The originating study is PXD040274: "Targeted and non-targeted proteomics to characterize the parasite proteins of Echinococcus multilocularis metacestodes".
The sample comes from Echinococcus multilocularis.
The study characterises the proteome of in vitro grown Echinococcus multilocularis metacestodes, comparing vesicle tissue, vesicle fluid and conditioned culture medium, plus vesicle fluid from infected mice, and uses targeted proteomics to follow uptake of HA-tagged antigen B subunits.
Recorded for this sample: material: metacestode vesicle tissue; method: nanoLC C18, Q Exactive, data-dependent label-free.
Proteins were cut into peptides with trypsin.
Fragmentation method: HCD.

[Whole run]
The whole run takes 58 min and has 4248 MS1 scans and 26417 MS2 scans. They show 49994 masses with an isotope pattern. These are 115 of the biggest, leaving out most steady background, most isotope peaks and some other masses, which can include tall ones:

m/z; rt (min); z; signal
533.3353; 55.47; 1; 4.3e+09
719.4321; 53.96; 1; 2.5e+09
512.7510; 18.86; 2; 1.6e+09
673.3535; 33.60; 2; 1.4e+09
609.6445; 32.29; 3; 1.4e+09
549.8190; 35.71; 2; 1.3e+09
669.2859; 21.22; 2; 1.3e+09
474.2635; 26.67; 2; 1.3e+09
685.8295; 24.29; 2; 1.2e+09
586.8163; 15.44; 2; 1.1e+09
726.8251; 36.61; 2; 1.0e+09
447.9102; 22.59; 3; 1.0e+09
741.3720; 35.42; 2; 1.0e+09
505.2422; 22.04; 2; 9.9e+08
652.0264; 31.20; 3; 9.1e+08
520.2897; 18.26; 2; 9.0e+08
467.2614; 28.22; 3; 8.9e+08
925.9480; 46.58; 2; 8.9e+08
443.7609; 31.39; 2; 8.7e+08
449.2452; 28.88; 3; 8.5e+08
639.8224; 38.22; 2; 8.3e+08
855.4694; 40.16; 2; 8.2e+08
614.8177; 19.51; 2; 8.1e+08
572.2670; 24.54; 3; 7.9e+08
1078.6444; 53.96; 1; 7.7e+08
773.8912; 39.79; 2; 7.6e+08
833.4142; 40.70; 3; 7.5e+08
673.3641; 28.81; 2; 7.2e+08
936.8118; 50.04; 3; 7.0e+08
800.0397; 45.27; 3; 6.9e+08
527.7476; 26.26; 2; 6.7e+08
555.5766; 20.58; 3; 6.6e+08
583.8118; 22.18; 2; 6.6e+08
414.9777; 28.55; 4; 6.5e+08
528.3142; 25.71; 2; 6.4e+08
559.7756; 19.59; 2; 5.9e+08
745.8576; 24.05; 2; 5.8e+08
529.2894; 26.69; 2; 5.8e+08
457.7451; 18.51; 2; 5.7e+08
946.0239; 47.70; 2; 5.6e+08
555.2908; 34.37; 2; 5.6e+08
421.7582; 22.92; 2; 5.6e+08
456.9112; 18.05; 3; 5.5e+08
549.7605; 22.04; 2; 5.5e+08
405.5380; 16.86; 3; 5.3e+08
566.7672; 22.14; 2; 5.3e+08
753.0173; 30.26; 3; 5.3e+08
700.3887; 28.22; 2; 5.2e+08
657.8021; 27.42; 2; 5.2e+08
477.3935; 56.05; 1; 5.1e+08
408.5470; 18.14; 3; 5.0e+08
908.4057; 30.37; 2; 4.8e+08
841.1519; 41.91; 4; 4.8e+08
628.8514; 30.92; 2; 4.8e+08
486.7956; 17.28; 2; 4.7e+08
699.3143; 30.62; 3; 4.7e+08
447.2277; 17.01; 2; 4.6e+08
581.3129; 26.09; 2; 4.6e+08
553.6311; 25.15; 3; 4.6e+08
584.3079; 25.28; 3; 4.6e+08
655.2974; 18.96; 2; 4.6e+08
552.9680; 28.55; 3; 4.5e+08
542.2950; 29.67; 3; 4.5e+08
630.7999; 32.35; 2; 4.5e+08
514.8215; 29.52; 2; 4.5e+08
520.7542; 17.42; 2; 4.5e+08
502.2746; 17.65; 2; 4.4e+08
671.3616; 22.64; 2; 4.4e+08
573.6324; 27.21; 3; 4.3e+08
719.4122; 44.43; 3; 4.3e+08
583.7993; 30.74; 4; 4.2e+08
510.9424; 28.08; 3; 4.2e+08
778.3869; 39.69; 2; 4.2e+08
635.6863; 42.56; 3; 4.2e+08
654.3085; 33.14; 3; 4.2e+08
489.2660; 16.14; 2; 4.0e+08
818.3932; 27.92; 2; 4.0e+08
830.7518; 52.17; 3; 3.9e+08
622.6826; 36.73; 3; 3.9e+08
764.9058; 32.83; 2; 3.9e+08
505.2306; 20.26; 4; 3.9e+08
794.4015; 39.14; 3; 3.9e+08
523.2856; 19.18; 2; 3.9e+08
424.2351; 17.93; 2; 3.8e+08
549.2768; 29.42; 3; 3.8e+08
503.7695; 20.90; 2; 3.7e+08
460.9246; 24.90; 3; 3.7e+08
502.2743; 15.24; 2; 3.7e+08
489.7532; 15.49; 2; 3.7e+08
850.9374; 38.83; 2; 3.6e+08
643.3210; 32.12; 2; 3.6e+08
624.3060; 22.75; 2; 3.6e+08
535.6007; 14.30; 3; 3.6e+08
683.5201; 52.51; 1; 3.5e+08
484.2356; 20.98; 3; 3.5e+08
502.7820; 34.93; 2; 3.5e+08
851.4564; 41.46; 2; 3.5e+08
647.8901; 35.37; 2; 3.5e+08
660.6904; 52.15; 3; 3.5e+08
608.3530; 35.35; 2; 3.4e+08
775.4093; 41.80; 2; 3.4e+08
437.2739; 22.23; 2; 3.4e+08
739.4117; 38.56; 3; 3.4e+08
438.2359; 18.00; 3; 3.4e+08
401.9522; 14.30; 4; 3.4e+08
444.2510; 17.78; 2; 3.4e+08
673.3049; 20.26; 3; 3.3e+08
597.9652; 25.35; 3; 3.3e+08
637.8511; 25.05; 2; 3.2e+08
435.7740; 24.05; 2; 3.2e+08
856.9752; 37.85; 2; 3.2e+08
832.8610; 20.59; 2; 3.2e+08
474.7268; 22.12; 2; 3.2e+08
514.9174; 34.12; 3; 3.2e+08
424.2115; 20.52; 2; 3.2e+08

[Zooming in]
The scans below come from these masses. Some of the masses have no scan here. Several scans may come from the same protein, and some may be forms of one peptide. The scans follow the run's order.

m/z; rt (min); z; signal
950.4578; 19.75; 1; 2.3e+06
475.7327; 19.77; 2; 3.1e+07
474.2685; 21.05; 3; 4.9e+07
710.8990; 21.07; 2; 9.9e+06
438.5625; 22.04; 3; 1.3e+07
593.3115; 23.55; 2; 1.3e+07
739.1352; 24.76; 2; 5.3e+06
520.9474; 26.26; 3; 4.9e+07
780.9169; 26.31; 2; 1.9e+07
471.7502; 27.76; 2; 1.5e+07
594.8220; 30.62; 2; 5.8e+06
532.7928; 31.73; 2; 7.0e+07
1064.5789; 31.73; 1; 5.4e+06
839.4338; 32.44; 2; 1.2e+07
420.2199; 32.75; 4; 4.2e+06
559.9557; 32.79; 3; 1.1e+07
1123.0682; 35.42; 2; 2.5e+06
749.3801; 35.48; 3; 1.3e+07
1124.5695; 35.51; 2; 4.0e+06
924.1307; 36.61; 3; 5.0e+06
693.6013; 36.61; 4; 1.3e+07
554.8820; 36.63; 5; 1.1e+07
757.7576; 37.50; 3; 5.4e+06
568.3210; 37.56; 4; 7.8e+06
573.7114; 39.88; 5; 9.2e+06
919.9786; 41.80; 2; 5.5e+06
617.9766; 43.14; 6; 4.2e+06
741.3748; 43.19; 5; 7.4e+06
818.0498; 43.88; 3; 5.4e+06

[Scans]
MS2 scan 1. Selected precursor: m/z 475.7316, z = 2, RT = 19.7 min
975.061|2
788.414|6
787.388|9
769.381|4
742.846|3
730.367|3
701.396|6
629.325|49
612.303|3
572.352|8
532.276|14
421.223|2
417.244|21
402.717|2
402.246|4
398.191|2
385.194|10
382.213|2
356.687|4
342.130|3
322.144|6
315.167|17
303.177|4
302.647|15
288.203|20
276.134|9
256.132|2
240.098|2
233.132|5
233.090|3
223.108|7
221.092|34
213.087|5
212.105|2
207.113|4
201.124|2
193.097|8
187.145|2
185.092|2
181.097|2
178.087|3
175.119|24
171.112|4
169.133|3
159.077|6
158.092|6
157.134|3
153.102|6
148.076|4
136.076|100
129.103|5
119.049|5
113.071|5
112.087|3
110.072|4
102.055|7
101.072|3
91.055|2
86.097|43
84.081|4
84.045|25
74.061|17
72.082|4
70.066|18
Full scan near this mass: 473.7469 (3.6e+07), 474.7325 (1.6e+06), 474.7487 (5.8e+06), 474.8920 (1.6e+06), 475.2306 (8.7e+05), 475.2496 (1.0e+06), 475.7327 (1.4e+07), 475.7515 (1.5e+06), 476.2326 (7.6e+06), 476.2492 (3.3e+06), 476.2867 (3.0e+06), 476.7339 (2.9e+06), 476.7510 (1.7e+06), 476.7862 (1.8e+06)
Call: YGTPDELR
Confidence in the match: 99%
From: 1,4-alpha-glucan branching enzyme (EmuJ_000239850, A0A087W1Q2)
Interpreted peaks: 70.066 (P immonium); 74.061 (T immonium); 84.045 (E-H2O immonium); 86.097 (L/I immonium); 102.055 (E immonium); 112.087 (R-NH3 immonium); 136.076 (Y immonium); 158.092 (y1-NH3); 159.077 (int(GT)); 175.119 (y1); 185.092 (int(PD-CO)); 193.097 (a2); 213.087 (int(PD)); 221.092 (b2); 288.203 (y2); 315.167 (y5++); 322.144 (b3); 342.130 (int(PDE)); 356.687 (y6-H2O++); 385.194 (y7-H2O++); 417.244 (y3); 532.276 (y4); 612.303 (y5-NH3); 629.325 (y5); 730.367 (y6); 769.381 (y7-H2O); 787.388 (y7)
Another precursor seems to contribute: YSEGLVGAR, 2+, precursor 476.25. Ions: 303.177 (y3); 402.246 (y4); 572.352 (y6); 701.396 (y7)

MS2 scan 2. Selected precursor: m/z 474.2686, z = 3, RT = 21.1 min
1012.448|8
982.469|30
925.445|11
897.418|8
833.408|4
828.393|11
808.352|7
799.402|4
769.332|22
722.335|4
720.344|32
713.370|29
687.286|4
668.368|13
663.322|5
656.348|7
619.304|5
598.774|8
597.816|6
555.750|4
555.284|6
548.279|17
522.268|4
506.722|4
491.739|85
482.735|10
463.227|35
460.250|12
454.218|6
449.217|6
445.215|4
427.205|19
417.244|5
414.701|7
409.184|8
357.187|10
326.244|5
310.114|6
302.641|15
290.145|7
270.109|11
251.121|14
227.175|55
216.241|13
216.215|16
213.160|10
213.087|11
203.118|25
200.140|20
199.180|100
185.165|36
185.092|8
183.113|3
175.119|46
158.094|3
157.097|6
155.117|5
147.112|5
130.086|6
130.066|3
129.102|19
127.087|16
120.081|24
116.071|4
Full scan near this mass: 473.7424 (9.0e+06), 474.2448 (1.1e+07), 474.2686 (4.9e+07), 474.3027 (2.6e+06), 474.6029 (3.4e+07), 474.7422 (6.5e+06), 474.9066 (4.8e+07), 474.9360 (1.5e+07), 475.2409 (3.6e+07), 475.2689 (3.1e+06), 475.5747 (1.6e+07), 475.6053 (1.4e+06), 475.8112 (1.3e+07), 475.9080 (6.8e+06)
Call: LLVIGPDGTKHDR
Confidence in the match: 99%
From: 1,4-alpha-glucan branching enzyme (EmuJ_000239850, A0A087W1Q2)
Interpreted peaks: 158.094 (y1-NH3); 175.119 (y1); 185.092 (int(PD-CO)); 185.165 (int(LV-CO)); 199.180 (a2); 213.087 (int(PD)); 213.160 (int(LV)); 227.175 (b2); 270.109 (int(GPD)); 290.145 (y2); 326.244 (b3); 357.187 (y6++); 414.701 (y7++); 427.205 (y3); 454.218 (y8-H2O++); 463.227 (y8++); 482.735 (y9-H2O++); 491.739 (y9++); 548.279 (y10++); 597.816 (y11++); 656.348 (y5); 713.370 (y6); 828.393 (y7); 925.445 (y8); 982.469 (y9)

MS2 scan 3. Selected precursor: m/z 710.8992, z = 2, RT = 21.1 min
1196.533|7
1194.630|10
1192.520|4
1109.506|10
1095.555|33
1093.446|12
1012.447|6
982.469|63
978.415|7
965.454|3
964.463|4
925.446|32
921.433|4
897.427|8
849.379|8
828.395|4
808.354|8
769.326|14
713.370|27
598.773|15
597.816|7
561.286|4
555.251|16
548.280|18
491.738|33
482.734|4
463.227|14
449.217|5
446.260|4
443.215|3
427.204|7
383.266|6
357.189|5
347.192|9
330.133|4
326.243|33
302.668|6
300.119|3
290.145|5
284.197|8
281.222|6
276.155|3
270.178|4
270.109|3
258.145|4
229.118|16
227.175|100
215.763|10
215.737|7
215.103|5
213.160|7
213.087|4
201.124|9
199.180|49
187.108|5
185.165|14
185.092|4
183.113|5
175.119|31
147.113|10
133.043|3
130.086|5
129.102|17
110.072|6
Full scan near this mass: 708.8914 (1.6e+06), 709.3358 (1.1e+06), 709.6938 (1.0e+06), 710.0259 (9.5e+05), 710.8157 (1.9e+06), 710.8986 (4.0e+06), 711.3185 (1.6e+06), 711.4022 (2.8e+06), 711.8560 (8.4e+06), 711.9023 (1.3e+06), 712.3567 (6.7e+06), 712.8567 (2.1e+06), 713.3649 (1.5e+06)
Same neutral mass as scan 2, at another charge and at about the same time. Shared peaks include that scan's y6++, y7, y8, y8++, y9, y9++, y10++ and y11++.
Call: LLVIGPDGTKHDR
Confidence in the match: 99%
From: 1,4-alpha-glucan branching enzyme (EmuJ_000239850, A0A087W1Q2)
Interpreted peaks: 110.072 (H immonium); 175.119 (y1); 185.092 (int(PD-CO)); 185.165 (int(LV-CO)); 199.180 (a2); 213.087 (int(PD)); 213.160 (int(LV)); 227.175 (b2); 270.109 (int(GPD)); 270.178 (int(VIG)); 290.145 (y2); 326.243 (b3); 357.189 (y6++); 383.266 (int(LVIG)); 427.204 (y3); 463.227 (y8++); 482.734 (y9-H2O++); 491.738 (y9++); 548.280 (y10++); 597.816 (y11++); 713.370 (y6); 828.395 (y7); 925.446 (y8); 964.463 (y9-H2O); 982.469 (y9); 1095.555 (y10); 1194.630 (y11)
Another precursor seems to contribute: LLSPDKGC(cam)VYDR, 2+, precursor 711.86. Ions: 769.326 (y6); 897.427 (y7); 1012.447 (y8); 1109.506 (y9); 1196.533 (y10)

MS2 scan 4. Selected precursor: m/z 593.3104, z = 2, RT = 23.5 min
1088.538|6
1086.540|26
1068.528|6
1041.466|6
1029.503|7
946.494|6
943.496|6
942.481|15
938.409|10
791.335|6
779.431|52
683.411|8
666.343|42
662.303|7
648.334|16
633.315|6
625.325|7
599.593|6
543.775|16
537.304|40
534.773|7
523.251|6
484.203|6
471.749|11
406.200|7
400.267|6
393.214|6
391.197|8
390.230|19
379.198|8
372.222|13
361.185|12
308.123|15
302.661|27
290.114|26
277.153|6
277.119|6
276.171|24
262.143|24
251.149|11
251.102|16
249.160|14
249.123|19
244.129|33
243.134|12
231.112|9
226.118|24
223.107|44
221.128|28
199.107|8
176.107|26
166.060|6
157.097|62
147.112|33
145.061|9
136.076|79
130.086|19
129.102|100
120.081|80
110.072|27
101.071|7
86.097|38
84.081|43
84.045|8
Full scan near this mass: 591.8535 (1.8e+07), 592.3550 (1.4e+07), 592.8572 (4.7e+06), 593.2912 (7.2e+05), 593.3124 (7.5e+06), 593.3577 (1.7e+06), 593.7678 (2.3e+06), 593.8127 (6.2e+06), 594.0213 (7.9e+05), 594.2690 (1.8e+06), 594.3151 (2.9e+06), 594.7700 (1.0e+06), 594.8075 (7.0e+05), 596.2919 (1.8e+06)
Call: VGSYLEFKDK
Confidence in the match: 99%
From: 1,4-alpha-glucan branching enzyme (EmuJ_000239850, A0A087W1Q2)
Interpreted peaks: 84.045 (E-H2O immonium); 84.081 (K-NH3 immonium); 86.097 (L/I immonium); 120.081 (F immonium); 129.102 (a2); 130.086 (y1-NH3); 136.076 (Y immonium); 145.061 (int(GS)); 147.112 (y1); 157.097 (b2); 223.107 (int(SY-CO)); 226.118 (b3-H2O); 243.134 (int(LE)); 244.129 (b3); 249.123 (int(EF-CO)); 249.160 (int(YL-CO)); 251.102 (int(SY)); 262.143 (y2); 276.171 (int(FK)); 277.119 (int(EF)); 277.153 (int(YL)); 290.114 (int(GSY-H2O)); 308.123 (int(GSY)); 372.222 (y3-H2O); 390.230 (y3); 391.197 (int(FKD)); 406.200 (int(YLE)); 471.749 (y7++); 534.773 (y9-H2O++); 537.304 (y4); 543.775 (y9++); 648.334 (y5-H2O); 666.343 (y5); 779.431 (y6); 942.481 (y7); 1068.528 (y9-H2O); 1086.540 (y9)

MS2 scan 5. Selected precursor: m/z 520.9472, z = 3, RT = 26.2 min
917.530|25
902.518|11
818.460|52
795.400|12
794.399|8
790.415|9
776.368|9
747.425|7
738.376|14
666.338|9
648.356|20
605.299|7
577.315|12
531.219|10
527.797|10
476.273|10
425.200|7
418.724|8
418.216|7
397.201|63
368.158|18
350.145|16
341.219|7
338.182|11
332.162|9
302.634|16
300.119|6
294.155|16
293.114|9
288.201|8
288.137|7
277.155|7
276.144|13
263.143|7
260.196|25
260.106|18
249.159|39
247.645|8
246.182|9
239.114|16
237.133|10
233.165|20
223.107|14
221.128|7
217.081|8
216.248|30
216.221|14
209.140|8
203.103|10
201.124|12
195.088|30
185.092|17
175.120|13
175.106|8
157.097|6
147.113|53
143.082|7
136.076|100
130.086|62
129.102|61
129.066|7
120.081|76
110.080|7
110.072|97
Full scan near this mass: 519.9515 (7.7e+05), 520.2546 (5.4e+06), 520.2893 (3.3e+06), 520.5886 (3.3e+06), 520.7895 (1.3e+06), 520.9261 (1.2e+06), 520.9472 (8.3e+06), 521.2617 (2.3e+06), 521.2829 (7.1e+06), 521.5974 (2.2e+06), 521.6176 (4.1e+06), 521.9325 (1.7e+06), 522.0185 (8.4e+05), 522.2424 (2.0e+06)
Call: IYETHVGIATSELK
Confidence in the match: 99%
From: 1,4-alpha-glucan branching enzyme (EmuJ_000239850, A0A087W1Q2)
Interpreted peaks: 110.072 (H immonium); 129.102 (y1-H2O); 130.086 (y1-NH3); 136.076 (Y immonium); 147.113 (y1); 157.097 (int(VG)); 209.140 (int(HV-CO)); 217.081 (int(SE)); 237.133 (int(HV)); 239.114 (int(TH)); 249.159 (a2); 260.196 (y2); 277.155 (b2); 293.114 (int(YE)); 294.155 (int(HVG)); 338.182 (int(THV)); 341.219 (int(VGIA)); 350.145 (int(ETH-H2O)); 368.158 (int(ETH)); 476.273 (y4); 527.797 (y10++); 531.219 (int(YETH)); 577.315 (y5); 648.356 (y6); 818.460 (y8); 917.530 (y9)

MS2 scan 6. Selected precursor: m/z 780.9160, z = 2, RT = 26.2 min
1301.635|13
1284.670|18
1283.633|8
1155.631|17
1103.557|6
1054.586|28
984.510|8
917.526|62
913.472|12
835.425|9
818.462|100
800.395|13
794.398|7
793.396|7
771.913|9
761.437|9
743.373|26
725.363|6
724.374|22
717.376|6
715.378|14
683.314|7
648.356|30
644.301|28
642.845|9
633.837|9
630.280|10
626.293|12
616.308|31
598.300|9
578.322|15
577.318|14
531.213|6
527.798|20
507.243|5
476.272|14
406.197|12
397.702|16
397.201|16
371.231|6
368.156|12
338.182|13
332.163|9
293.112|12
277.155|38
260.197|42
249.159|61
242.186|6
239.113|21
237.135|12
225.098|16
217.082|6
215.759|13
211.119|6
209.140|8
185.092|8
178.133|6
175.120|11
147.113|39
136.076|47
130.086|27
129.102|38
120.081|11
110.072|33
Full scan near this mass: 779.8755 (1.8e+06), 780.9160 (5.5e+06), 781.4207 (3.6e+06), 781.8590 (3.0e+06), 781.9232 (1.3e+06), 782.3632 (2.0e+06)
Same neutral mass as scan 5, in a different charge state and at about the same time. Recurring here: that scan's y1, y2, y4, y5, y6, y8, y9 and y10++.
Call: IYETHVGIATSELK
Confidence in the match: 99%
From: 1,4-alpha-glucan branching enzyme (EmuJ_000239850, A0A087W1Q2)
Interpreted peaks: 110.072 (H immonium); 129.102 (y1-H2O); 130.086 (y1-NH3); 136.076 (Y immonium); 147.113 (y1); 209.140 (int(HV-CO)); 211.119 (int(TH-CO)); 217.082 (int(SE)); 237.135 (int(HV)); 239.113 (int(TH)); 242.186 (y2-H2O); 249.159 (a2); 260.197 (y2); 277.155 (b2); 293.112 (int(YE)); 338.182 (int(THV)); 368.156 (int(ETH)); 371.231 (y3-H2O); 406.197 (b3); 476.272 (y4); 507.243 (b4); 527.798 (y10++); 577.318 (y5); 578.322 (y11++); 616.308 (a5); 626.293 (b5-H2O); 633.837 (y12-H2O++); 642.845 (y12++); 644.301 (b5); 648.356 (y6); 715.378 (y13-H2O++); 724.374 (y13++); 725.363 (b6-H2O); 743.373 (b6); 761.437 (y7); 771.913 (parent-H2O++); 800.395 (b7); 818.462 (y8); 913.472 (b8); 917.526 (y9); 984.510 (b9); 1054.586 (y10); 1155.631 (y11); 1283.633 (b12-H2O); 1284.670 (y12); 1301.635 (b12)

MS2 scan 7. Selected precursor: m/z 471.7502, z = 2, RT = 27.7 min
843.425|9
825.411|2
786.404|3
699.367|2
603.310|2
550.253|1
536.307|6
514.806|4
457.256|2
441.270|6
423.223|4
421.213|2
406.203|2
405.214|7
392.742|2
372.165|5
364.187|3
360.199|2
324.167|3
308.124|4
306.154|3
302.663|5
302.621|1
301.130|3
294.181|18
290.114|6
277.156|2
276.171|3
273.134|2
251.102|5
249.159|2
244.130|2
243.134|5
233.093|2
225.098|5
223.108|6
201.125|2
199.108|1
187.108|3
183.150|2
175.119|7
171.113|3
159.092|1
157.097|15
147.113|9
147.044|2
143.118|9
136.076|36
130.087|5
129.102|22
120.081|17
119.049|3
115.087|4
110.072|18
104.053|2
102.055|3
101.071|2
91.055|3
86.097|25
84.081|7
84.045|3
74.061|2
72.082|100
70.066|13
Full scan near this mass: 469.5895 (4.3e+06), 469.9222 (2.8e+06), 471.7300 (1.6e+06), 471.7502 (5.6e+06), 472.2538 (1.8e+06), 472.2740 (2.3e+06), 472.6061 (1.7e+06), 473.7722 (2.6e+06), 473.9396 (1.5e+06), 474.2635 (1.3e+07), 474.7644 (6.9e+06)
Against scan 4, the neutral mass is about 243.12 Da lighter. Shared peaks include scan 4's b2, b3 and y1. Shifted by that mass: scan 4's y4 to 294.181 (y2 here), y5 to 423.223 (y3 here), y6 to 536.307 (y4 here), y7 to 699.367 (y5 here), y9 to 843.425 (y7 here).
Call: VGSYLEFK
Confidence in the match: 99%
From: 1,4-alpha-glucan branching enzyme (EmuJ_000239850, A0A087W1Q2)
Interpreted peaks: 72.082 (V immonium); 84.045 (E-H2O immonium); 84.081 (K-NH3 immonium); 86.097 (L/I immonium); 102.055 (E immonium); 120.081 (F immonium); 129.102 (a2); 130.087 (y1-NH3); 136.076 (Y immonium); 147.113 (y1); 157.097 (b2); 223.108 (int(SY-CO)); 233.093 (int(SY-H2O)); 243.134 (int(LE)); 244.130 (b3); 251.102 (int(SY)); 276.171 (y2-H2O); 277.156 (y2-NH3); 290.114 (int(GSY-H2O)); 294.181 (y2); 308.124 (int(GSY)); 364.187 (int(SYL)); 405.214 (y3-H2O); 423.223 (y3); 536.307 (y4); 699.367 (y5); 786.404 (y6); 825.411 (y7-H2O); 843.425 (y7)

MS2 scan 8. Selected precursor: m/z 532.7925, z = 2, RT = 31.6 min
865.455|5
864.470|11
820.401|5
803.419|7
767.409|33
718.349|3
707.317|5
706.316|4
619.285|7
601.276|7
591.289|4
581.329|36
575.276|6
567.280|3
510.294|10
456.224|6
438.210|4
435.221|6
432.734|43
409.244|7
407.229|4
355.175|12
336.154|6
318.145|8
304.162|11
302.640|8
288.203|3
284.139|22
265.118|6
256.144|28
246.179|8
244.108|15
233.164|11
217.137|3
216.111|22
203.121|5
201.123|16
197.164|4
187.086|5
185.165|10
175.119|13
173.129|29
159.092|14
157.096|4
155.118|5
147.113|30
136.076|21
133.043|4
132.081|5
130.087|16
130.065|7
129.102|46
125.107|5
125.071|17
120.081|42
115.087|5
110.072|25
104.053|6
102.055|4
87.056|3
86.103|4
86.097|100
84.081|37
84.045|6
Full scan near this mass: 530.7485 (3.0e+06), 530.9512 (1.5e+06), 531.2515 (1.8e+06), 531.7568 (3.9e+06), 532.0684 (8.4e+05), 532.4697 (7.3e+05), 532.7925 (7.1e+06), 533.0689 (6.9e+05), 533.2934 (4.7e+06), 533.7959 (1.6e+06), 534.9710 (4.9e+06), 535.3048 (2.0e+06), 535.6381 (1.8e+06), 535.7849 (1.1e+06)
Call: LSPWATYVK
Confidence in the match: 99%
From: 1,4-alpha-glucan branching enzyme (EmuJ_000239850, A0A087W1Q2)
Interpreted peaks: 84.081 (K-NH3 immonium); 86.097 (L/I immonium); 129.102 (y1-H2O); 130.087 (y1-NH3); 136.076 (Y immonium); 147.113 (y1); 159.092 (W immonium); 173.129 (a2); 201.123 (b2); 246.179 (y2); 256.144 (int(PW-CO)); 265.118 (int(TY)); 284.139 (int(PW)); 318.145 (int(ATY-H2O)); 336.154 (int(ATY)); 355.175 (int(PWA)); 409.244 (y3); 432.734 (y7++); 435.221 (int(ATYV)); 456.224 (int(PWAT)); 510.294 (y4); 581.329 (y5); 619.285 (int(PWATY)); 767.409 (y6); 864.470 (y7)

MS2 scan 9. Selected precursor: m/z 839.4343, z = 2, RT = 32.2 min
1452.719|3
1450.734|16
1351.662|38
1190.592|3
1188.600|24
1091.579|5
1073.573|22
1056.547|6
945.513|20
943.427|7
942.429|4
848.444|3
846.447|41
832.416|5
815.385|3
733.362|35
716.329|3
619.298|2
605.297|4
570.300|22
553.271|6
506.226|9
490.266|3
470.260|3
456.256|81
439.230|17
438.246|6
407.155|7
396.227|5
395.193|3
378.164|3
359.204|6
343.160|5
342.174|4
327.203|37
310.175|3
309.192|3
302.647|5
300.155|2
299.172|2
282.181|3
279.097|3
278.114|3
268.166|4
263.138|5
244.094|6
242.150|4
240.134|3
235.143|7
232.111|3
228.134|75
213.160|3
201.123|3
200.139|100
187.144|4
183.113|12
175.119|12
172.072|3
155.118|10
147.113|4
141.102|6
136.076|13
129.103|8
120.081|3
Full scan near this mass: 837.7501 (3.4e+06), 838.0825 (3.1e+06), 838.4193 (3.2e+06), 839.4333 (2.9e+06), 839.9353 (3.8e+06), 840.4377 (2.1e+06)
Call: NIVYDQVLYNPPSR
Confidence in the match: 99%
From: 1,4-alpha-glucan branching enzyme (EmuJ_000239850, A0A087W1Q2)
Interpreted peaks: 136.076 (Y immonium); 175.119 (y1); 200.139 (a2); 213.160 (int(IV)); 228.134 (b2); 235.143 (int(VY-CO)); 244.094 (int(DQ)); 263.138 (int(VY)); 278.114 (int(YN)); 279.097 (int(YD)); 309.192 (b3-H2O); 310.175 (b3-NH3); 327.203 (b3); 342.174 (y3-NH3); 343.160 (int(DQV)); 359.204 (y3); 378.164 (int(VYD)); 407.155 (int(YDQ)); 438.246 (y4-H2O); 439.230 (y4-NH3); 456.256 (y4); 490.266 (b4); 506.226 (int(VYDQ)); 553.271 (y5-NH3); 570.300 (y5); 605.297 (b5); 716.329 (b6-NH3); 832.416 (b7); 846.447 (y7); 945.513 (b8); 1056.547 (y9-NH3); 1073.573 (y9); 1188.600 (y10); 1351.662 (y11); 1450.734 (y12)

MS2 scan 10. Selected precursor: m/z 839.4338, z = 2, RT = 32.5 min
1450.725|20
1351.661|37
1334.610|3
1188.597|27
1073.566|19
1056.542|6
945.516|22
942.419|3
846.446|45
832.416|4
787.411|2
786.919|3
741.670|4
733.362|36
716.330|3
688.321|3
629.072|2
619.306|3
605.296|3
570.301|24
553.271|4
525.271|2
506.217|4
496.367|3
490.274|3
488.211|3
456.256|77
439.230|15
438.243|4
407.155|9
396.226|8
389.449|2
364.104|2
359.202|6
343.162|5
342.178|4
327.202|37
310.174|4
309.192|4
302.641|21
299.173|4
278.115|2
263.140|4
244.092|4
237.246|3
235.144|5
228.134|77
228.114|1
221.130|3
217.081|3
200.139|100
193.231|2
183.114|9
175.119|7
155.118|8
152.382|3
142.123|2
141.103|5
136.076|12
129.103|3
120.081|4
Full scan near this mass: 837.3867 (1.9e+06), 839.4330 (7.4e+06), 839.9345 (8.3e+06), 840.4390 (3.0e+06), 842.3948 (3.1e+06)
The same precursor as scan 9 and at about the same time. Shared peaks include scan 9's y3, y4, y5, y7, y9, y10, y11 and y12.
Call: NIVYDQVLYNPPSR
Confidence in the match: 99%
From: 1,4-alpha-glucan branching enzyme (EmuJ_000239850, A0A087W1Q2)
Interpreted peaks: 136.076 (Y immonium); 175.119 (y1); 200.139 (a2); 228.134 (b2); 235.144 (int(VY-CO)); 244.092 (int(DQ)); 263.140 (int(VY)); 278.115 (int(YN)); 309.192 (b3-H2O); 310.174 (b3-NH3); 327.202 (b3); 342.178 (y3-NH3); 343.162 (int(DQV)); 359.202 (y3); 407.155 (int(YDQ)); 438.243 (y4-H2O); 439.230 (y4-NH3); 456.256 (y4); 490.274 (b4); 553.271 (y5-NH3); 570.301 (y5); 605.296 (b5); 716.330 (b6-NH3); 733.362 (b6); 832.416 (b7); 846.446 (y7); 945.516 (b8); 1056.542 (y9-NH3); 1073.566 (y9); 1188.597 (y10); 1351.661 (y11); 1450.725 (y12)

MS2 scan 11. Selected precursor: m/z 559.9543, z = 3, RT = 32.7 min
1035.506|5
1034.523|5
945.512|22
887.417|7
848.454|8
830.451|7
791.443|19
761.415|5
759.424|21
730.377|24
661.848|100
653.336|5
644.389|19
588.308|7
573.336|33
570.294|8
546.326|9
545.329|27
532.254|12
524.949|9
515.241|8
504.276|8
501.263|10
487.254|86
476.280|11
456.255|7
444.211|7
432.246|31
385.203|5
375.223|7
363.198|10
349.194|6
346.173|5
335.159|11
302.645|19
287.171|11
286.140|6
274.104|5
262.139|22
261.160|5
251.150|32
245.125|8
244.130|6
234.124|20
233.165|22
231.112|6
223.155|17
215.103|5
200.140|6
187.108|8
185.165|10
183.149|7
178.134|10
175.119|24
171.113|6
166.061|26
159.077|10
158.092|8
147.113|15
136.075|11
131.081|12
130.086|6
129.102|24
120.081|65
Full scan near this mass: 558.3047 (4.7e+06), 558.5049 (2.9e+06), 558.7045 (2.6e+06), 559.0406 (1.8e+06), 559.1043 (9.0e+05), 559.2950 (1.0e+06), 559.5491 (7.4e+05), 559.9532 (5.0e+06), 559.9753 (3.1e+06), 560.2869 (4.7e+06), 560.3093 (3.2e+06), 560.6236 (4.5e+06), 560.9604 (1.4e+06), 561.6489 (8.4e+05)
The same neutral mass as scan 10, in a different charge state and at about the same time. Recurring here: scan 10's b8, y1, y4 and y5.
Call: NIVYDQVLYNPPSR
Confidence in the match: 90%
From: 1,4-alpha-glucan branching enzyme (EmuJ_000239850, A0A087W1Q2)
Interpreted peaks: 136.075 (Y immonium); 158.092 (y1-NH3); 175.119 (y1); 200.140 (a2); 245.125 (y2-NH3); 456.255 (y4); 570.294 (y5); 945.512 (b8)

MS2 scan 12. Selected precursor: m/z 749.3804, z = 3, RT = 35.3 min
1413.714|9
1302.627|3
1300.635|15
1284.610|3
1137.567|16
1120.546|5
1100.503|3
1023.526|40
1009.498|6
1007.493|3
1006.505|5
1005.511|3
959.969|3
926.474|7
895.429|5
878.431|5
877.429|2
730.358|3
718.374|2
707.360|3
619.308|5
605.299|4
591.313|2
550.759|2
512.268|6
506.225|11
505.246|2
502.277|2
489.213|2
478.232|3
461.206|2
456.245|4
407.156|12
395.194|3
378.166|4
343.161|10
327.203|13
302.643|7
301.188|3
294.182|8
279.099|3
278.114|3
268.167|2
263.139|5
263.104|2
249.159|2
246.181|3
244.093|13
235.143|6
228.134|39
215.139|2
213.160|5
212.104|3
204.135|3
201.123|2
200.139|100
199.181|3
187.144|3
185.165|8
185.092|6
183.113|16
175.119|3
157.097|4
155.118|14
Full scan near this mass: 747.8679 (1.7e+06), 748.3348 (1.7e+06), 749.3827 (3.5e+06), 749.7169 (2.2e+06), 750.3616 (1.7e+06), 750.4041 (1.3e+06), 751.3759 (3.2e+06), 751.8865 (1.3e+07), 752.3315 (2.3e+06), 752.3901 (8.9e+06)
Call: NIVYDQVLYNPPSRYEFK at M+1
Confidence in the match: 99%
From: 1,4-alpha-glucan branching enzyme (EmuJ_000239850, A0A087W1Q2)
Interpreted peaks: 157.097 (int(PS-CO)); 185.092 (int(PS)); 185.165 (int(IV-CO)); 200.139 (a2); 212.104 (int(NP)); 213.160 (int(IV)); 228.134 (b2); 235.143 (int(VY-CO)); 244.093 (int(DQ)); 263.139 (int(VY)); 278.114 (int(YN)); 279.099 (int(YD)); 294.182 (y2); 327.203 (b3); 343.161 (int(DQV)); 378.166 (int(VYD)); 407.156 (int(YDQ)); 456.245 (int(DQVL)); 506.225 (int(VYDQ)); 512.268 (y8++); 605.299 (b5); 707.360 (y11++); 878.431 (y14++); 926.474 (y7); 959.969 (y15++); 1005.511 (y8-H2O); 1006.505 (y8-NH3); 1009.498 (y16++); 1023.526 (y8); 1120.546 (y9-NH3); 1137.567 (y9); 1300.635 (y10); 1302.627 (b11-NH3); 1413.714 (y11)

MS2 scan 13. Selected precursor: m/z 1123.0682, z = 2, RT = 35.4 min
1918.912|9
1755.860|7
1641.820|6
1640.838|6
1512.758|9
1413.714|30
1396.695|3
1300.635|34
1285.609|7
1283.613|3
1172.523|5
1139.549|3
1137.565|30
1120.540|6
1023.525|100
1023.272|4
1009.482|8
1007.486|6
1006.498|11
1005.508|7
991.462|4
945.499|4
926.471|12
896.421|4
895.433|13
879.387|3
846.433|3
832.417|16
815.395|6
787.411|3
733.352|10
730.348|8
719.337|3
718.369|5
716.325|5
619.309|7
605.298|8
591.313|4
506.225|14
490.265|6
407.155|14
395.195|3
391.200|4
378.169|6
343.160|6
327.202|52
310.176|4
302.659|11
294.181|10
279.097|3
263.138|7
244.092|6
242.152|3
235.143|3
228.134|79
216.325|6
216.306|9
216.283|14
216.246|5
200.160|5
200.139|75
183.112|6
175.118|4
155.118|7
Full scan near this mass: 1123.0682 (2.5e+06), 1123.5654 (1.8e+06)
Against scan 9, the neutral mass is about 567.27 Da heavier. Recurring here: scan 9's b2, b3, b4, b5, b7 and b8. Shifted by that mass: that scan's y3 to 926.471 (y7 here), y4 to 1023.525 (y8 here), y5 to 1137.565 (y9 here), y7 to 1413.714 (y11 here), y9 to 1640.838 (y13 here).
Call: NIVYDQVLYNPPSRYEFK
Confidence in the match: 99%
From: 1,4-alpha-glucan branching enzyme (EmuJ_000239850, A0A087W1Q2)
Interpreted peaks: 200.139 (a2); 228.134 (b2); 235.143 (int(VY-CO)); 244.092 (int(DQ)); 263.138 (int(VY)); 279.097 (int(YD)); 294.181 (y2); 310.176 (b3-NH3); 327.202 (b3); 343.160 (int(DQV)); 407.155 (int(YDQ)); 490.265 (b4); 506.225 (int(VYDQ)); 605.298 (b5); 716.325 (b6-NH3); 730.348 (int(PPSRYE)); 733.352 (b6); 815.395 (b7-NH3); 832.417 (b7); 926.471 (y7); 945.499 (b8); 1005.508 (y8-H2O); 1006.498 (y8-NH3); 1023.525 (y8); 1120.540 (y9-NH3); 1137.565 (y9); 1283.613 (y10-NH3); 1300.635 (y10); 1396.695 (y11-NH3); 1413.714 (y11); 1640.838 (y13); 1641.820 (b14-H2O); 1755.860 (y14); 1918.912 (y15)

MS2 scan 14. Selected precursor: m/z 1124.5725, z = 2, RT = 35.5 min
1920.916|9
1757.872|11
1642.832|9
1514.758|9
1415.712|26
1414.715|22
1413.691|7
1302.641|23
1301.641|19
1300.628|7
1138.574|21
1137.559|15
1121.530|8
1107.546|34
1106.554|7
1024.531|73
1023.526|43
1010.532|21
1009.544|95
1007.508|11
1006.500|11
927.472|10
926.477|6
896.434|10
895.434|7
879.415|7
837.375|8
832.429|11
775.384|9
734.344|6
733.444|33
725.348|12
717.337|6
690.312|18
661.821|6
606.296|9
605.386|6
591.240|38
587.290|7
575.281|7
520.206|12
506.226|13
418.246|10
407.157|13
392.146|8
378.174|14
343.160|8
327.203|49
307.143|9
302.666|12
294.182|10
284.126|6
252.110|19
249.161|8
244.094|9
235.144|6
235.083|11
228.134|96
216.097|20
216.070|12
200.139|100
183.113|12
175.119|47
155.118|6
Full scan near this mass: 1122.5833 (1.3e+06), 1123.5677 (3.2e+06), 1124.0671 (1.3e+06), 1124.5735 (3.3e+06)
Call: NIVYDQVLYNPPSRYEFK at M+3
Confidence in the match: 90%
From: 1,4-alpha-glucan branching enzyme (EmuJ_000239850, A0A087W1Q2)
Interpreted peaks: 200.139 (a2); 228.134 (b2); 294.182 (y2); 327.203 (b3); 343.160 (int(DQV)); 407.157 (int(YDQ)); 506.226 (int(VYDQ)); 587.290 (b5-H2O); 725.348 (y5-NH3); 832.429 (b7); 926.477 (y7); 927.472 (y7 isotope); 1006.500 (y8-NH3); 1007.508 (y8-NH3 isotope); 1023.526 (y8); 1024.531 (y8 isotope); 1137.559 (y9); 1300.628 (y10); 1301.641 (b11-H2O); 1302.641 (b11-NH3); 1413.691 (y11); 1642.832 (b14-NH3)

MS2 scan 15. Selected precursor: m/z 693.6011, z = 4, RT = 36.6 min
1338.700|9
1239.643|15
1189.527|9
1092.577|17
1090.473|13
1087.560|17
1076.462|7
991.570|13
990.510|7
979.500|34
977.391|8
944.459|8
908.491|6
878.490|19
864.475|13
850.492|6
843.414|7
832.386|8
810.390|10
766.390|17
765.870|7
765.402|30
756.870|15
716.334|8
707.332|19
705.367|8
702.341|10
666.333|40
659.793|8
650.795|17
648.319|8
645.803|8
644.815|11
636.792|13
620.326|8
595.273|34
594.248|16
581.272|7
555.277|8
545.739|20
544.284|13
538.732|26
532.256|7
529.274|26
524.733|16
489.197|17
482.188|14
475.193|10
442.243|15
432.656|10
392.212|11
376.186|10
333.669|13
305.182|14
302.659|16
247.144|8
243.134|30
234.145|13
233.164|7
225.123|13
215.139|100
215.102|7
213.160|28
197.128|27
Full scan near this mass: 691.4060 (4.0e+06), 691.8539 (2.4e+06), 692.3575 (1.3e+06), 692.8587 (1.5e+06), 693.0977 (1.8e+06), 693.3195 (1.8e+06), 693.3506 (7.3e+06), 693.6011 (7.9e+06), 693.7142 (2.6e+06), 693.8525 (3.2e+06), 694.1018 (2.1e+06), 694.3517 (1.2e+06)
Call: ELVDEC(cam)HHQGIIVFLDVVHSHASK at M+2
Confidence in the match: 99%
From: 1,4-alpha-glucan branching enzyme (EmuJ_000239850, A0A087W1Q2)
Interpreted peaks: 213.160 (int(LV)); 215.102 (int(VD)); 215.139 (a2); 225.123 (b2-H2O); 234.145 (y2); 243.134 (b2); 247.144 (int(VF)); 305.182 (y3); 333.669 (y6++); 376.186 (int(FLD)); 442.243 (y4); 529.274 (y5); 594.248 (b10-H2O++); 620.326 (y11++); 648.319 (y6-H2O); 650.795 (b11-H2O++); 659.793 (b11++); 666.333 (y6); 707.332 (b12-H2O++); 716.334 (b12++); 756.870 (b13-H2O++); 765.402 (y7); 765.870 (b13++); 864.475 (y8); 944.459 (b16-H2O++); 979.500 (y9); 1092.577 (y10); 1239.643 (y11); 1338.700 (y12)

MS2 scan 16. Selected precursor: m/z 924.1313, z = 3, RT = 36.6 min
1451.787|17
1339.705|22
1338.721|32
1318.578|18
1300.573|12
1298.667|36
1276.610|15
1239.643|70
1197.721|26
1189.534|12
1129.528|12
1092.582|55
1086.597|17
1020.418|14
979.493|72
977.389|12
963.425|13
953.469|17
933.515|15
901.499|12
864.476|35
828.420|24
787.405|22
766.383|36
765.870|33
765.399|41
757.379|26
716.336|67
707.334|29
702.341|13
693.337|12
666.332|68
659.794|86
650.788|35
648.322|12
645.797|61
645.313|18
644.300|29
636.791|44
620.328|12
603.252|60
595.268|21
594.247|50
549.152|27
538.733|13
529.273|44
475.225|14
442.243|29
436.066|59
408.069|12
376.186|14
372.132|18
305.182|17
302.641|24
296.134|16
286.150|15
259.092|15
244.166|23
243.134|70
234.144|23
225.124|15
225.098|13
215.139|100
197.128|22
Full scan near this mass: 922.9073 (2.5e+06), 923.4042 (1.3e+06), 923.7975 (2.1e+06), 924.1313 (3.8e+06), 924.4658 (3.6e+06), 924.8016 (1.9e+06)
Call: ELVDEC(cam)HHQGIIVFLDVVHSHASK at M+1
Confidence in the match: 99%
From: 1,4-alpha-glucan branching enzyme (EmuJ_000239850, A0A087W1Q2)
Interpreted peaks: 215.139 (a2); 225.098 (int(HS)); 225.124 (b2-H2O); 234.144 (y2); 243.134 (b2); 296.134 (int(SHA)); 305.182 (y3); 376.186 (int(FLD)); 442.243 (y4); 529.273 (y5); 594.247 (b10-H2O++); 603.252 (b10++); 620.328 (y11++); 648.322 (y6-H2O); 650.788 (b11-H2O++); 659.794 (b11++); 666.332 (y6); 707.334 (b12-H2O++); 716.336 (b12++); 765.399 (y7); 765.870 (b13++); 864.476 (y8); 953.469 (b16++); 979.493 (y9); 1020.418 (b8); 1092.582 (y10); 1239.643 (y11); 1300.573 (b11-H2O); 1318.578 (b11); 1338.721 (y12); 1451.787 (y13)

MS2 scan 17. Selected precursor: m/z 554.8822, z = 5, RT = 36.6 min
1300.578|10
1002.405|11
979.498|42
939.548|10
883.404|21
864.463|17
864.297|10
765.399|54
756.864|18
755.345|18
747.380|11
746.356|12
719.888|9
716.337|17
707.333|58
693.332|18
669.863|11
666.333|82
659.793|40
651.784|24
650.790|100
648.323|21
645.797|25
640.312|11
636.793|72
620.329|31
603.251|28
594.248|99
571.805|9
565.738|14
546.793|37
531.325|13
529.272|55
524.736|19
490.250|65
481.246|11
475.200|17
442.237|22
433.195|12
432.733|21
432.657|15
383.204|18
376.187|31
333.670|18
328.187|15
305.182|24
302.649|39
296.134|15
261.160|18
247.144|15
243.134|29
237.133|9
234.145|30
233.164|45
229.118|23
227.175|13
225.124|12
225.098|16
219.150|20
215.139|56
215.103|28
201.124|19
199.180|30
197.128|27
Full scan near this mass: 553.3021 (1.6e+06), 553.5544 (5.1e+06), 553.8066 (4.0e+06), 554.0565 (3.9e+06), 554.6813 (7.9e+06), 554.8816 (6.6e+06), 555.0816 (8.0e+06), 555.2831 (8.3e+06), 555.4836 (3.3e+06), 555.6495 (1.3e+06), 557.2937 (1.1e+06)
Call: ELVDEC(cam)HHQGIIVFLDVVHSHASK at M+1
Confidence in the match: 99%
From: 1,4-alpha-glucan branching enzyme (EmuJ_000239850, A0A087W1Q2)
Interpreted peaks: 199.180 (int(II-CO)); 201.124 (int(LD-CO)); 215.103 (int(VD)); 215.139 (a2); 219.150 (int(VF-CO)); 225.098 (int(HS)); 225.124 (b2-H2O); 227.175 (int(II)); 229.118 (int(LD)); 233.164 (int(FL-CO)); 234.145 (y2); 237.133 (int(VH)); 243.134 (b2); 247.144 (int(VF)); 261.160 (int(FL)); 296.134 (int(SHA)); 305.182 (y3); 328.187 (int(LVD)); 333.670 (y6++); 376.187 (int(FLD)); 383.204 (y7++); 432.733 (y8++); 433.195 (int(HSHA)); 442.237 (y4); 481.246 (y9-H2O++); 490.250 (y9++); 529.272 (y5); 546.793 (y10++); 565.738 (b9-H2O++); 594.248 (b10-H2O++); 603.251 (b10++); 620.329 (y11++); 648.323 (y6-H2O); 650.790 (b11-H2O++); 659.793 (b11++); 666.333 (y6); 669.863 (y12++); 707.333 (b12-H2O++); 716.337 (b12++); 747.380 (y7-H2O); 756.864 (b13-H2O++); 765.399 (y7); 864.463 (y8); 979.498 (y9); 1002.405 (b8-H2O); 1300.578 (b11-H2O)

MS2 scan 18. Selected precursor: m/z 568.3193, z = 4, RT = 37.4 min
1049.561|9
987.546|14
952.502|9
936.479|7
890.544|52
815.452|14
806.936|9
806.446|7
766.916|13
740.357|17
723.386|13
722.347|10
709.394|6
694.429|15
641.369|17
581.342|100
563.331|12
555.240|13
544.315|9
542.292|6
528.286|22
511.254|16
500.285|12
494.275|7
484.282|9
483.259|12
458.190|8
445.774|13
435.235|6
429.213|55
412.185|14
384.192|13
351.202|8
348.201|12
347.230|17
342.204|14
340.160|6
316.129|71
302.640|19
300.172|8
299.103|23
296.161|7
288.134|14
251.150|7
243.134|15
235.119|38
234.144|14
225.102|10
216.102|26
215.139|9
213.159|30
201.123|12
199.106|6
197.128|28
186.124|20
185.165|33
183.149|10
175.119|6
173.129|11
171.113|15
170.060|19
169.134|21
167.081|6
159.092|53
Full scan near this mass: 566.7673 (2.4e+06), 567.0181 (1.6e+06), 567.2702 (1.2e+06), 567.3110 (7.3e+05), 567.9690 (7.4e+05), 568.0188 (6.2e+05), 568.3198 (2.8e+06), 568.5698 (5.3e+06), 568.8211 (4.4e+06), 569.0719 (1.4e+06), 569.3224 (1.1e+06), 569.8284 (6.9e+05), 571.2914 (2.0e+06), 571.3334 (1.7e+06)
Call: WELVIPPTSGDGKPVIPHLSK
Confidence in the match: 99%
From: 1,4-alpha-glucan branching enzyme (EmuJ_000239850, A0A087W1Q2)
Interpreted peaks: 159.092 (W immonium); 169.134 (int(PV-CO)); 171.113 (int(PT-CO)); 173.129 (int(LS-CO)); 185.165 (int(LV-CO)); 186.124 (int(GK)); 197.128 (int(PV)); 199.106 (int(PT)); 201.123 (int(LS)); 213.159 (int(LV)); 215.139 (int(EL-CO)); 234.144 (y2); 235.119 (int(PH)); 243.134 (int(EL)); 251.150 (int(HL)); 288.134 (a2); 296.161 (int(PPT)); 316.129 (b2); 342.204 (int(ELV)); 347.230 (y3); 348.201 (int(IPH)); 429.213 (b3); 435.235 (int(PHLS)); 445.774 (y8++); 458.190 (int(PTSGD)); 484.282 (y4); 500.285 (a4); 528.286 (b4); 555.240 (int(PPTSGD)); 563.331 (y5-H2O); 581.342 (y5); 641.369 (b5); 694.429 (y6); 709.394 (y14-H2O++); 766.916 (y15++); 806.446 (y16-H2O++); 806.936 (y16-NH3++); 815.452 (y16++); 890.544 (y8)

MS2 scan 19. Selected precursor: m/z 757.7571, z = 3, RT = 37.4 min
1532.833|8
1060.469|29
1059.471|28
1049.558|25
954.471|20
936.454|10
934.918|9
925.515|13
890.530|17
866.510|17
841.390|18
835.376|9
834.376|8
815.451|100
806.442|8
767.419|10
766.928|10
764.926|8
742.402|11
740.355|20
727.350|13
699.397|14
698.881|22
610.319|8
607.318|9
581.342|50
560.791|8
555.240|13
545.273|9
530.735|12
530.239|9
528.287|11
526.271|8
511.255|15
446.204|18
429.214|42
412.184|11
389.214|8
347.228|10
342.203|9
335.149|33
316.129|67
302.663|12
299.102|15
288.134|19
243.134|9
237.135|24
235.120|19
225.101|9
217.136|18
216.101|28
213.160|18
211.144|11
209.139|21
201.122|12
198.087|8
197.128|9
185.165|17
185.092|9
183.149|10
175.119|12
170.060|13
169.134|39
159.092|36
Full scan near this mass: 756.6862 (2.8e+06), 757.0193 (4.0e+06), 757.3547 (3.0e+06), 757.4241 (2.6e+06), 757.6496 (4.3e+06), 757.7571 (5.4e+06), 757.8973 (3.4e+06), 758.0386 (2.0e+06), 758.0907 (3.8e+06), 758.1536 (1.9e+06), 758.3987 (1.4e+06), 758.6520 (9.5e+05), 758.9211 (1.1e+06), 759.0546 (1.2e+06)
Call: WELVIPPTSGDGKPVIPHLSK at M+1
Confidence in the match: 90%
From: 1,4-alpha-glucan branching enzyme (EmuJ_000239850, A0A087W1Q2)
Interpreted peaks: 159.092 (W immonium); 288.134 (a2); 316.129 (b2); 342.203 (int(ELV)); 347.228 (y3); 429.214 (b3); 528.287 (b4); 555.240 (int(PPTSGD)); 581.342 (y5); 766.928 (y15++); 806.442 (y16-H2O++); 815.451 (y16++); 1532.833 (y15)

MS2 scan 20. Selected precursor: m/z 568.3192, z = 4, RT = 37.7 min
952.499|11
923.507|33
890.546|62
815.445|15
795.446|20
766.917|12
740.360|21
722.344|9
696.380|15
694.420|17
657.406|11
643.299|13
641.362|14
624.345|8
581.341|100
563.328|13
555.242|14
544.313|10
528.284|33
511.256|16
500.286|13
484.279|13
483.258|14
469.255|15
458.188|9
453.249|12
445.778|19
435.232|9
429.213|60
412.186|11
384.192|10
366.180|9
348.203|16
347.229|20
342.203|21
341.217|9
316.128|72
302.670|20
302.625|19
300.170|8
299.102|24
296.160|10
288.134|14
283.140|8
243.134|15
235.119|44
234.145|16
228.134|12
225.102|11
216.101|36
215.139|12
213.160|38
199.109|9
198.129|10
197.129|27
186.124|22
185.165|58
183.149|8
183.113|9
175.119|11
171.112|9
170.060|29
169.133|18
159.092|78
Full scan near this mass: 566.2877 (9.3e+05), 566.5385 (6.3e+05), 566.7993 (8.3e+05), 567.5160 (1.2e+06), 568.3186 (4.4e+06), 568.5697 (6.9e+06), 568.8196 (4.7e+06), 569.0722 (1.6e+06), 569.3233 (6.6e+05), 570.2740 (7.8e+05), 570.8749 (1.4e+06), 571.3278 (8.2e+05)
Same precursor as scan 18 and at about the same time. Recurring here: scan 18's y3, y4, y5, y6, y8, y8++, y15++ and y16++.
Call: WELVIPPTSGDGKPVIPHLSK
Confidence in the match: 99%
From: 1,4-alpha-glucan branching enzyme (EmuJ_000239850, A0A087W1Q2)
Interpreted peaks: 159.092 (W immonium); 169.133 (int(PV-CO)); 171.112 (int(PT-CO)); 185.165 (int(LV-CO)); 186.124 (int(GK)); 197.129 (int(PV)); 199.109 (int(PT)); 213.160 (int(LV)); 215.139 (int(EL-CO)); 234.145 (y2); 235.119 (int(PH)); 243.134 (int(EL)); 288.134 (a2); 296.160 (int(PPT)); 316.128 (b2); 342.203 (int(ELV)); 347.229 (y3); 348.203 (int(IPH)); 429.213 (b3); 435.232 (int(PHLS)); 445.778 (y8++); 458.188 (int(PTSGD)); 484.279 (y4); 500.286 (a4); 528.284 (b4); 555.242 (int(PPTSGD)); 563.328 (y5-H2O); 581.341 (y5); 641.362 (b5); 657.406 (int(PVIPHL)); 694.420 (y6); 766.917 (y15++); 815.445 (y16++); 890.546 (y8)

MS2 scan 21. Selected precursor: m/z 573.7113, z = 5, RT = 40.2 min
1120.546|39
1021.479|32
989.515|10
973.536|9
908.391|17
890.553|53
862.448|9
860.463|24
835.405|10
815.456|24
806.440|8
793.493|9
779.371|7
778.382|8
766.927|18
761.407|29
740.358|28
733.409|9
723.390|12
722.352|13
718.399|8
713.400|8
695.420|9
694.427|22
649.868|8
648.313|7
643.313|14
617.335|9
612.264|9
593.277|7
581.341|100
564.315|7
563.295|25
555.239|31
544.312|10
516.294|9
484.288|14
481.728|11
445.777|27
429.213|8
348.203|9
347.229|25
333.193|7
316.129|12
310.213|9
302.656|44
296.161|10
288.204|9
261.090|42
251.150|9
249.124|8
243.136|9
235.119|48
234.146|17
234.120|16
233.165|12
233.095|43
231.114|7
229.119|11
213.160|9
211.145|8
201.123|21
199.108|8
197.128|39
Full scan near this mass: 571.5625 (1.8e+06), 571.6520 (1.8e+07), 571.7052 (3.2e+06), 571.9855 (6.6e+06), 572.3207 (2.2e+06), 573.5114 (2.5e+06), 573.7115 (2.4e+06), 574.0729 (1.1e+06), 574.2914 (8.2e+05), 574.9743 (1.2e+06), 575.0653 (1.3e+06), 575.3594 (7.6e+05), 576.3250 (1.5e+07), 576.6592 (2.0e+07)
Call: MEFGKWELVIPPTSGDGKPVIPHLSK at M+2
Confidence in the match: 99%
From: 1,4-alpha-glucan branching enzyme (EmuJ_000239850, A0A087W1Q2)
Interpreted peaks: 197.128 (int(PV)); 199.108 (int(PT)); 201.123 (int(LS)); 211.145 (int(IP)); 213.160 (int(LV)); 233.095 (a2); 234.146 (y2); 235.119 (int(PH)); 243.136 (int(EL)); 251.150 (int(HL)); 261.090 (b2); 296.161 (int(PPT)); 310.213 (int(VIP)); 316.129 (int(WE)); 333.193 (int(FGK)); 347.229 (y3); 348.203 (int(IPH)); 429.213 (int(WEL)); 445.777 (y8++); 484.288 (y4); 555.239 (int(PPTSGD)); 564.315 (y5-NH3); 581.341 (y5); 593.277 (b5); 694.427 (y6); 718.399 (y14++); 761.407 (b21+++); 766.927 (y15++); 793.493 (y7); 806.440 (y16-H2O++); 815.456 (y16++); 890.553 (y8); 908.391 (b7); 1021.479 (b8); 1120.546 (b9)

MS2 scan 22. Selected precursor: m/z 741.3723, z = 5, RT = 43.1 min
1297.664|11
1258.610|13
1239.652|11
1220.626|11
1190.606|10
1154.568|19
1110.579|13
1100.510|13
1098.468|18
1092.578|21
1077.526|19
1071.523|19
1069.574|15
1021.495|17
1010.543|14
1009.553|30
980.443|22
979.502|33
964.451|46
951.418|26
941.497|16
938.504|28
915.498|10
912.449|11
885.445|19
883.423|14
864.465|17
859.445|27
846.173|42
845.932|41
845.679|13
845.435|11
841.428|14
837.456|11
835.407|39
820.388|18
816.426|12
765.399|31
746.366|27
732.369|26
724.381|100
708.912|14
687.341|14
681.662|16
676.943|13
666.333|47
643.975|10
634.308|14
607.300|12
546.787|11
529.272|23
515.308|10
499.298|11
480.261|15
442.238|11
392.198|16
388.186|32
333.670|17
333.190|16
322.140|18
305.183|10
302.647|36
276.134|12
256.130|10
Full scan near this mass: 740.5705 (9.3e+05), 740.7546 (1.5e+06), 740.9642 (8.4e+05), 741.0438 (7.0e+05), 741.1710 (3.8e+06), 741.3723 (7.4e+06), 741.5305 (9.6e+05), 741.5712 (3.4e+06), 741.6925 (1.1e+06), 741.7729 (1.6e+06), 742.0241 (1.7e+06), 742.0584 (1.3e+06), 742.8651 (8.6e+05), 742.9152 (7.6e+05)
Call: YGTPDELRELVDEC(cam)HHQGIIVFLDVVHSHASK at M+2
Confidence in the match: 90%
From: 1,4-alpha-glucan branching enzyme (EmuJ_000239850, A0A087W1Q2)
Interpreted peaks: 305.183 (y3); 322.140 (b3); 333.670 (y6++); 442.238 (y4); 529.272 (y5); 546.787 (y10++); 666.333 (y6); 765.399 (y7); 864.465 (y8); 979.502 (y9); 1092.578 (y10); 1239.652 (y11)

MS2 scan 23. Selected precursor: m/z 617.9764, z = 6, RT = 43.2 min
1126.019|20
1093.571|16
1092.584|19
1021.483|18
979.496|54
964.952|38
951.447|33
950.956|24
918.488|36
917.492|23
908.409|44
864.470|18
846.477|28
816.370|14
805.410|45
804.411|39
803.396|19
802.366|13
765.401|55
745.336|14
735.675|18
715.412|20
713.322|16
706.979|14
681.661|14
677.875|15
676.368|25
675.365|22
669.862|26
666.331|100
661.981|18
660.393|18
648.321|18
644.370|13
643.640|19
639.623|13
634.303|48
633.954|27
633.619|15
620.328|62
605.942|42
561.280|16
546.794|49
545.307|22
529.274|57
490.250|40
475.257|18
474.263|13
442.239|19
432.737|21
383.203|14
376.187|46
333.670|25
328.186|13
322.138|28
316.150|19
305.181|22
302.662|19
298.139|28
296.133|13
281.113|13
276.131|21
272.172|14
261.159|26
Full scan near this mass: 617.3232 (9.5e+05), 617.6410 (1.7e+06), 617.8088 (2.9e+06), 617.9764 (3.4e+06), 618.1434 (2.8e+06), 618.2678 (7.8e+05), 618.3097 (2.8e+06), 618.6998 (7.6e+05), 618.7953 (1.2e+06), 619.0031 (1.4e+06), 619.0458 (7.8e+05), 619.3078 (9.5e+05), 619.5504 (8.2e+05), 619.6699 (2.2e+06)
Call: YGTPDELRELVDEC(cam)HHQGIIVFLDVVHSHASK at M+2
Confidence in the match: 85%
Alternatives: none of these, 15%
From: 1,4-alpha-glucan branching enzyme (EmuJ_000239850, A0A087W1Q2)
Interpreted peaks: 296.133 (int(SHA)); 305.181 (y3); 322.138 (b3); 328.186 (int(LVD)); 333.670 (y6++); 376.187 (int(FLD)); 383.203 (y7++); 432.737 (y8++); 442.239 (y4); 475.257 (int(VFLD)); 490.250 (y9++); 529.274 (y5); 546.794 (y10++); 620.328 (y11++); 648.321 (y6-H2O); 666.331 (y6); 669.862 (y12++); 675.365 (y18+++); 765.401 (y7); 864.470 (y8); 979.496 (y9); 1092.584 (y10)

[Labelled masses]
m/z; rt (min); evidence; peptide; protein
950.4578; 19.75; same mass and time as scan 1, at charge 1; YGTPDELR; 1,4-alpha-glucan branching enzyme (A0A087W1Q2)
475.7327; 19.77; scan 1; YGTPDELR; 1,4-alpha-glucan branching enzyme (A0A087W1Q2)
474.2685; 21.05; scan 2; LLVIGPDGTKHDR; 1,4-alpha-glucan branching enzyme (A0A087W1Q2)
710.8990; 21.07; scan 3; LLVIGPDGTKHDR; 1,4-alpha-glucan branching enzyme (A0A087W1Q2)
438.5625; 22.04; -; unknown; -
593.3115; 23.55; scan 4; VGSYLEFKDK; 1,4-alpha-glucan branching enzyme (A0A087W1Q2)
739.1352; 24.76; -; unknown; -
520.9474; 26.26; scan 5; IYETHVGIATSELK; 1,4-alpha-glucan branching enzyme (A0A087W1Q2)
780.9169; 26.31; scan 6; IYETHVGIATSELK; 1,4-alpha-glucan branching enzyme (A0A087W1Q2)
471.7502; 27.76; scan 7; VGSYLEFK; 1,4-alpha-glucan branching enzyme (A0A087W1Q2)
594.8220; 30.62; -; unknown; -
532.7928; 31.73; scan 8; LSPWATYVK; 1,4-alpha-glucan branching enzyme (A0A087W1Q2)
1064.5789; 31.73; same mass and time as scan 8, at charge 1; LSPWATYVK; 1,4-alpha-glucan branching enzyme (A0A087W1Q2)
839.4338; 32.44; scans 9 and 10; NIVYDQVLYNPPSR; 1,4-alpha-glucan branching enzyme (A0A087W1Q2)
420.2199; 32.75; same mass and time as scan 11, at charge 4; NIVYDQVLYNPPSR; 1,4-alpha-glucan branching enzyme (A0A087W1Q2)
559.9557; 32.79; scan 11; NIVYDQVLYNPPSR; 1,4-alpha-glucan branching enzyme (A0A087W1Q2)
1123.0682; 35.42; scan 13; NIVYDQVLYNPPSRYEFK; 1,4-alpha-glucan branching enzyme (A0A087W1Q2)
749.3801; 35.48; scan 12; NIVYDQVLYNPPSRYEFK at M+1; 1,4-alpha-glucan branching enzyme (A0A087W1Q2)
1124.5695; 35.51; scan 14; NIVYDQVLYNPPSRYEFK at M+3; 1,4-alpha-glucan branching enzyme (A0A087W1Q2)
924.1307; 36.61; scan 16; ELVDEC(cam)HHQGIIVFLDVVHSHASK at M+1; 1,4-alpha-glucan branching enzyme (A0A087W1Q2)
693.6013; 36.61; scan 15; ELVDEC(cam)HHQGIIVFLDVVHSHASK at M+2; 1,4-alpha-glucan branching enzyme (A0A087W1Q2)
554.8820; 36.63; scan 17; ELVDEC(cam)HHQGIIVFLDVVHSHASK at M+1; 1,4-alpha-glucan branching enzyme (A0A087W1Q2)
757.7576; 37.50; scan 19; WELVIPPTSGDGKPVIPHLSK at M+1; 1,4-alpha-glucan branching enzyme (A0A087W1Q2)
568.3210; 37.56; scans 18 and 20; WELVIPPTSGDGKPVIPHLSK; 1,4-alpha-glucan branching enzyme (A0A087W1Q2)
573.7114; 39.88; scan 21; MEFGKWELVIPPTSGDGKPVIPHLSK at M+2; 1,4-alpha-glucan branching enzyme (A0A087W1Q2)
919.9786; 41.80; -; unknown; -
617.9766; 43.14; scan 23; YGTPDELRELVDEC(cam)HHQGIIVFLDVVHSHASK at M+2; 1,4-alpha-glucan branching enzyme (A0A087W1Q2)
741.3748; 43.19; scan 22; YGTPDELRELVDEC(cam)HHQGIIVFLDVVHSHASK at M+2; 1,4-alpha-glucan branching enzyme (A0A087W1Q2)
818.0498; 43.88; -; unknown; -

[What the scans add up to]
- Scans 1, 2, 3, 4, 5, 6, 7, 8, 9, 10, 11, 12, 13, 14, 15, 16, 17, 18, 19, 20, 21, 22 and 23: 12 peptides of 1,4-alpha-glucan branching enzyme (EmuJ_000239850, A0A087W1Q2). These scans cover residues 104-129, 132-153, 158-175, 187-210 and 251-282 of its 686 residues.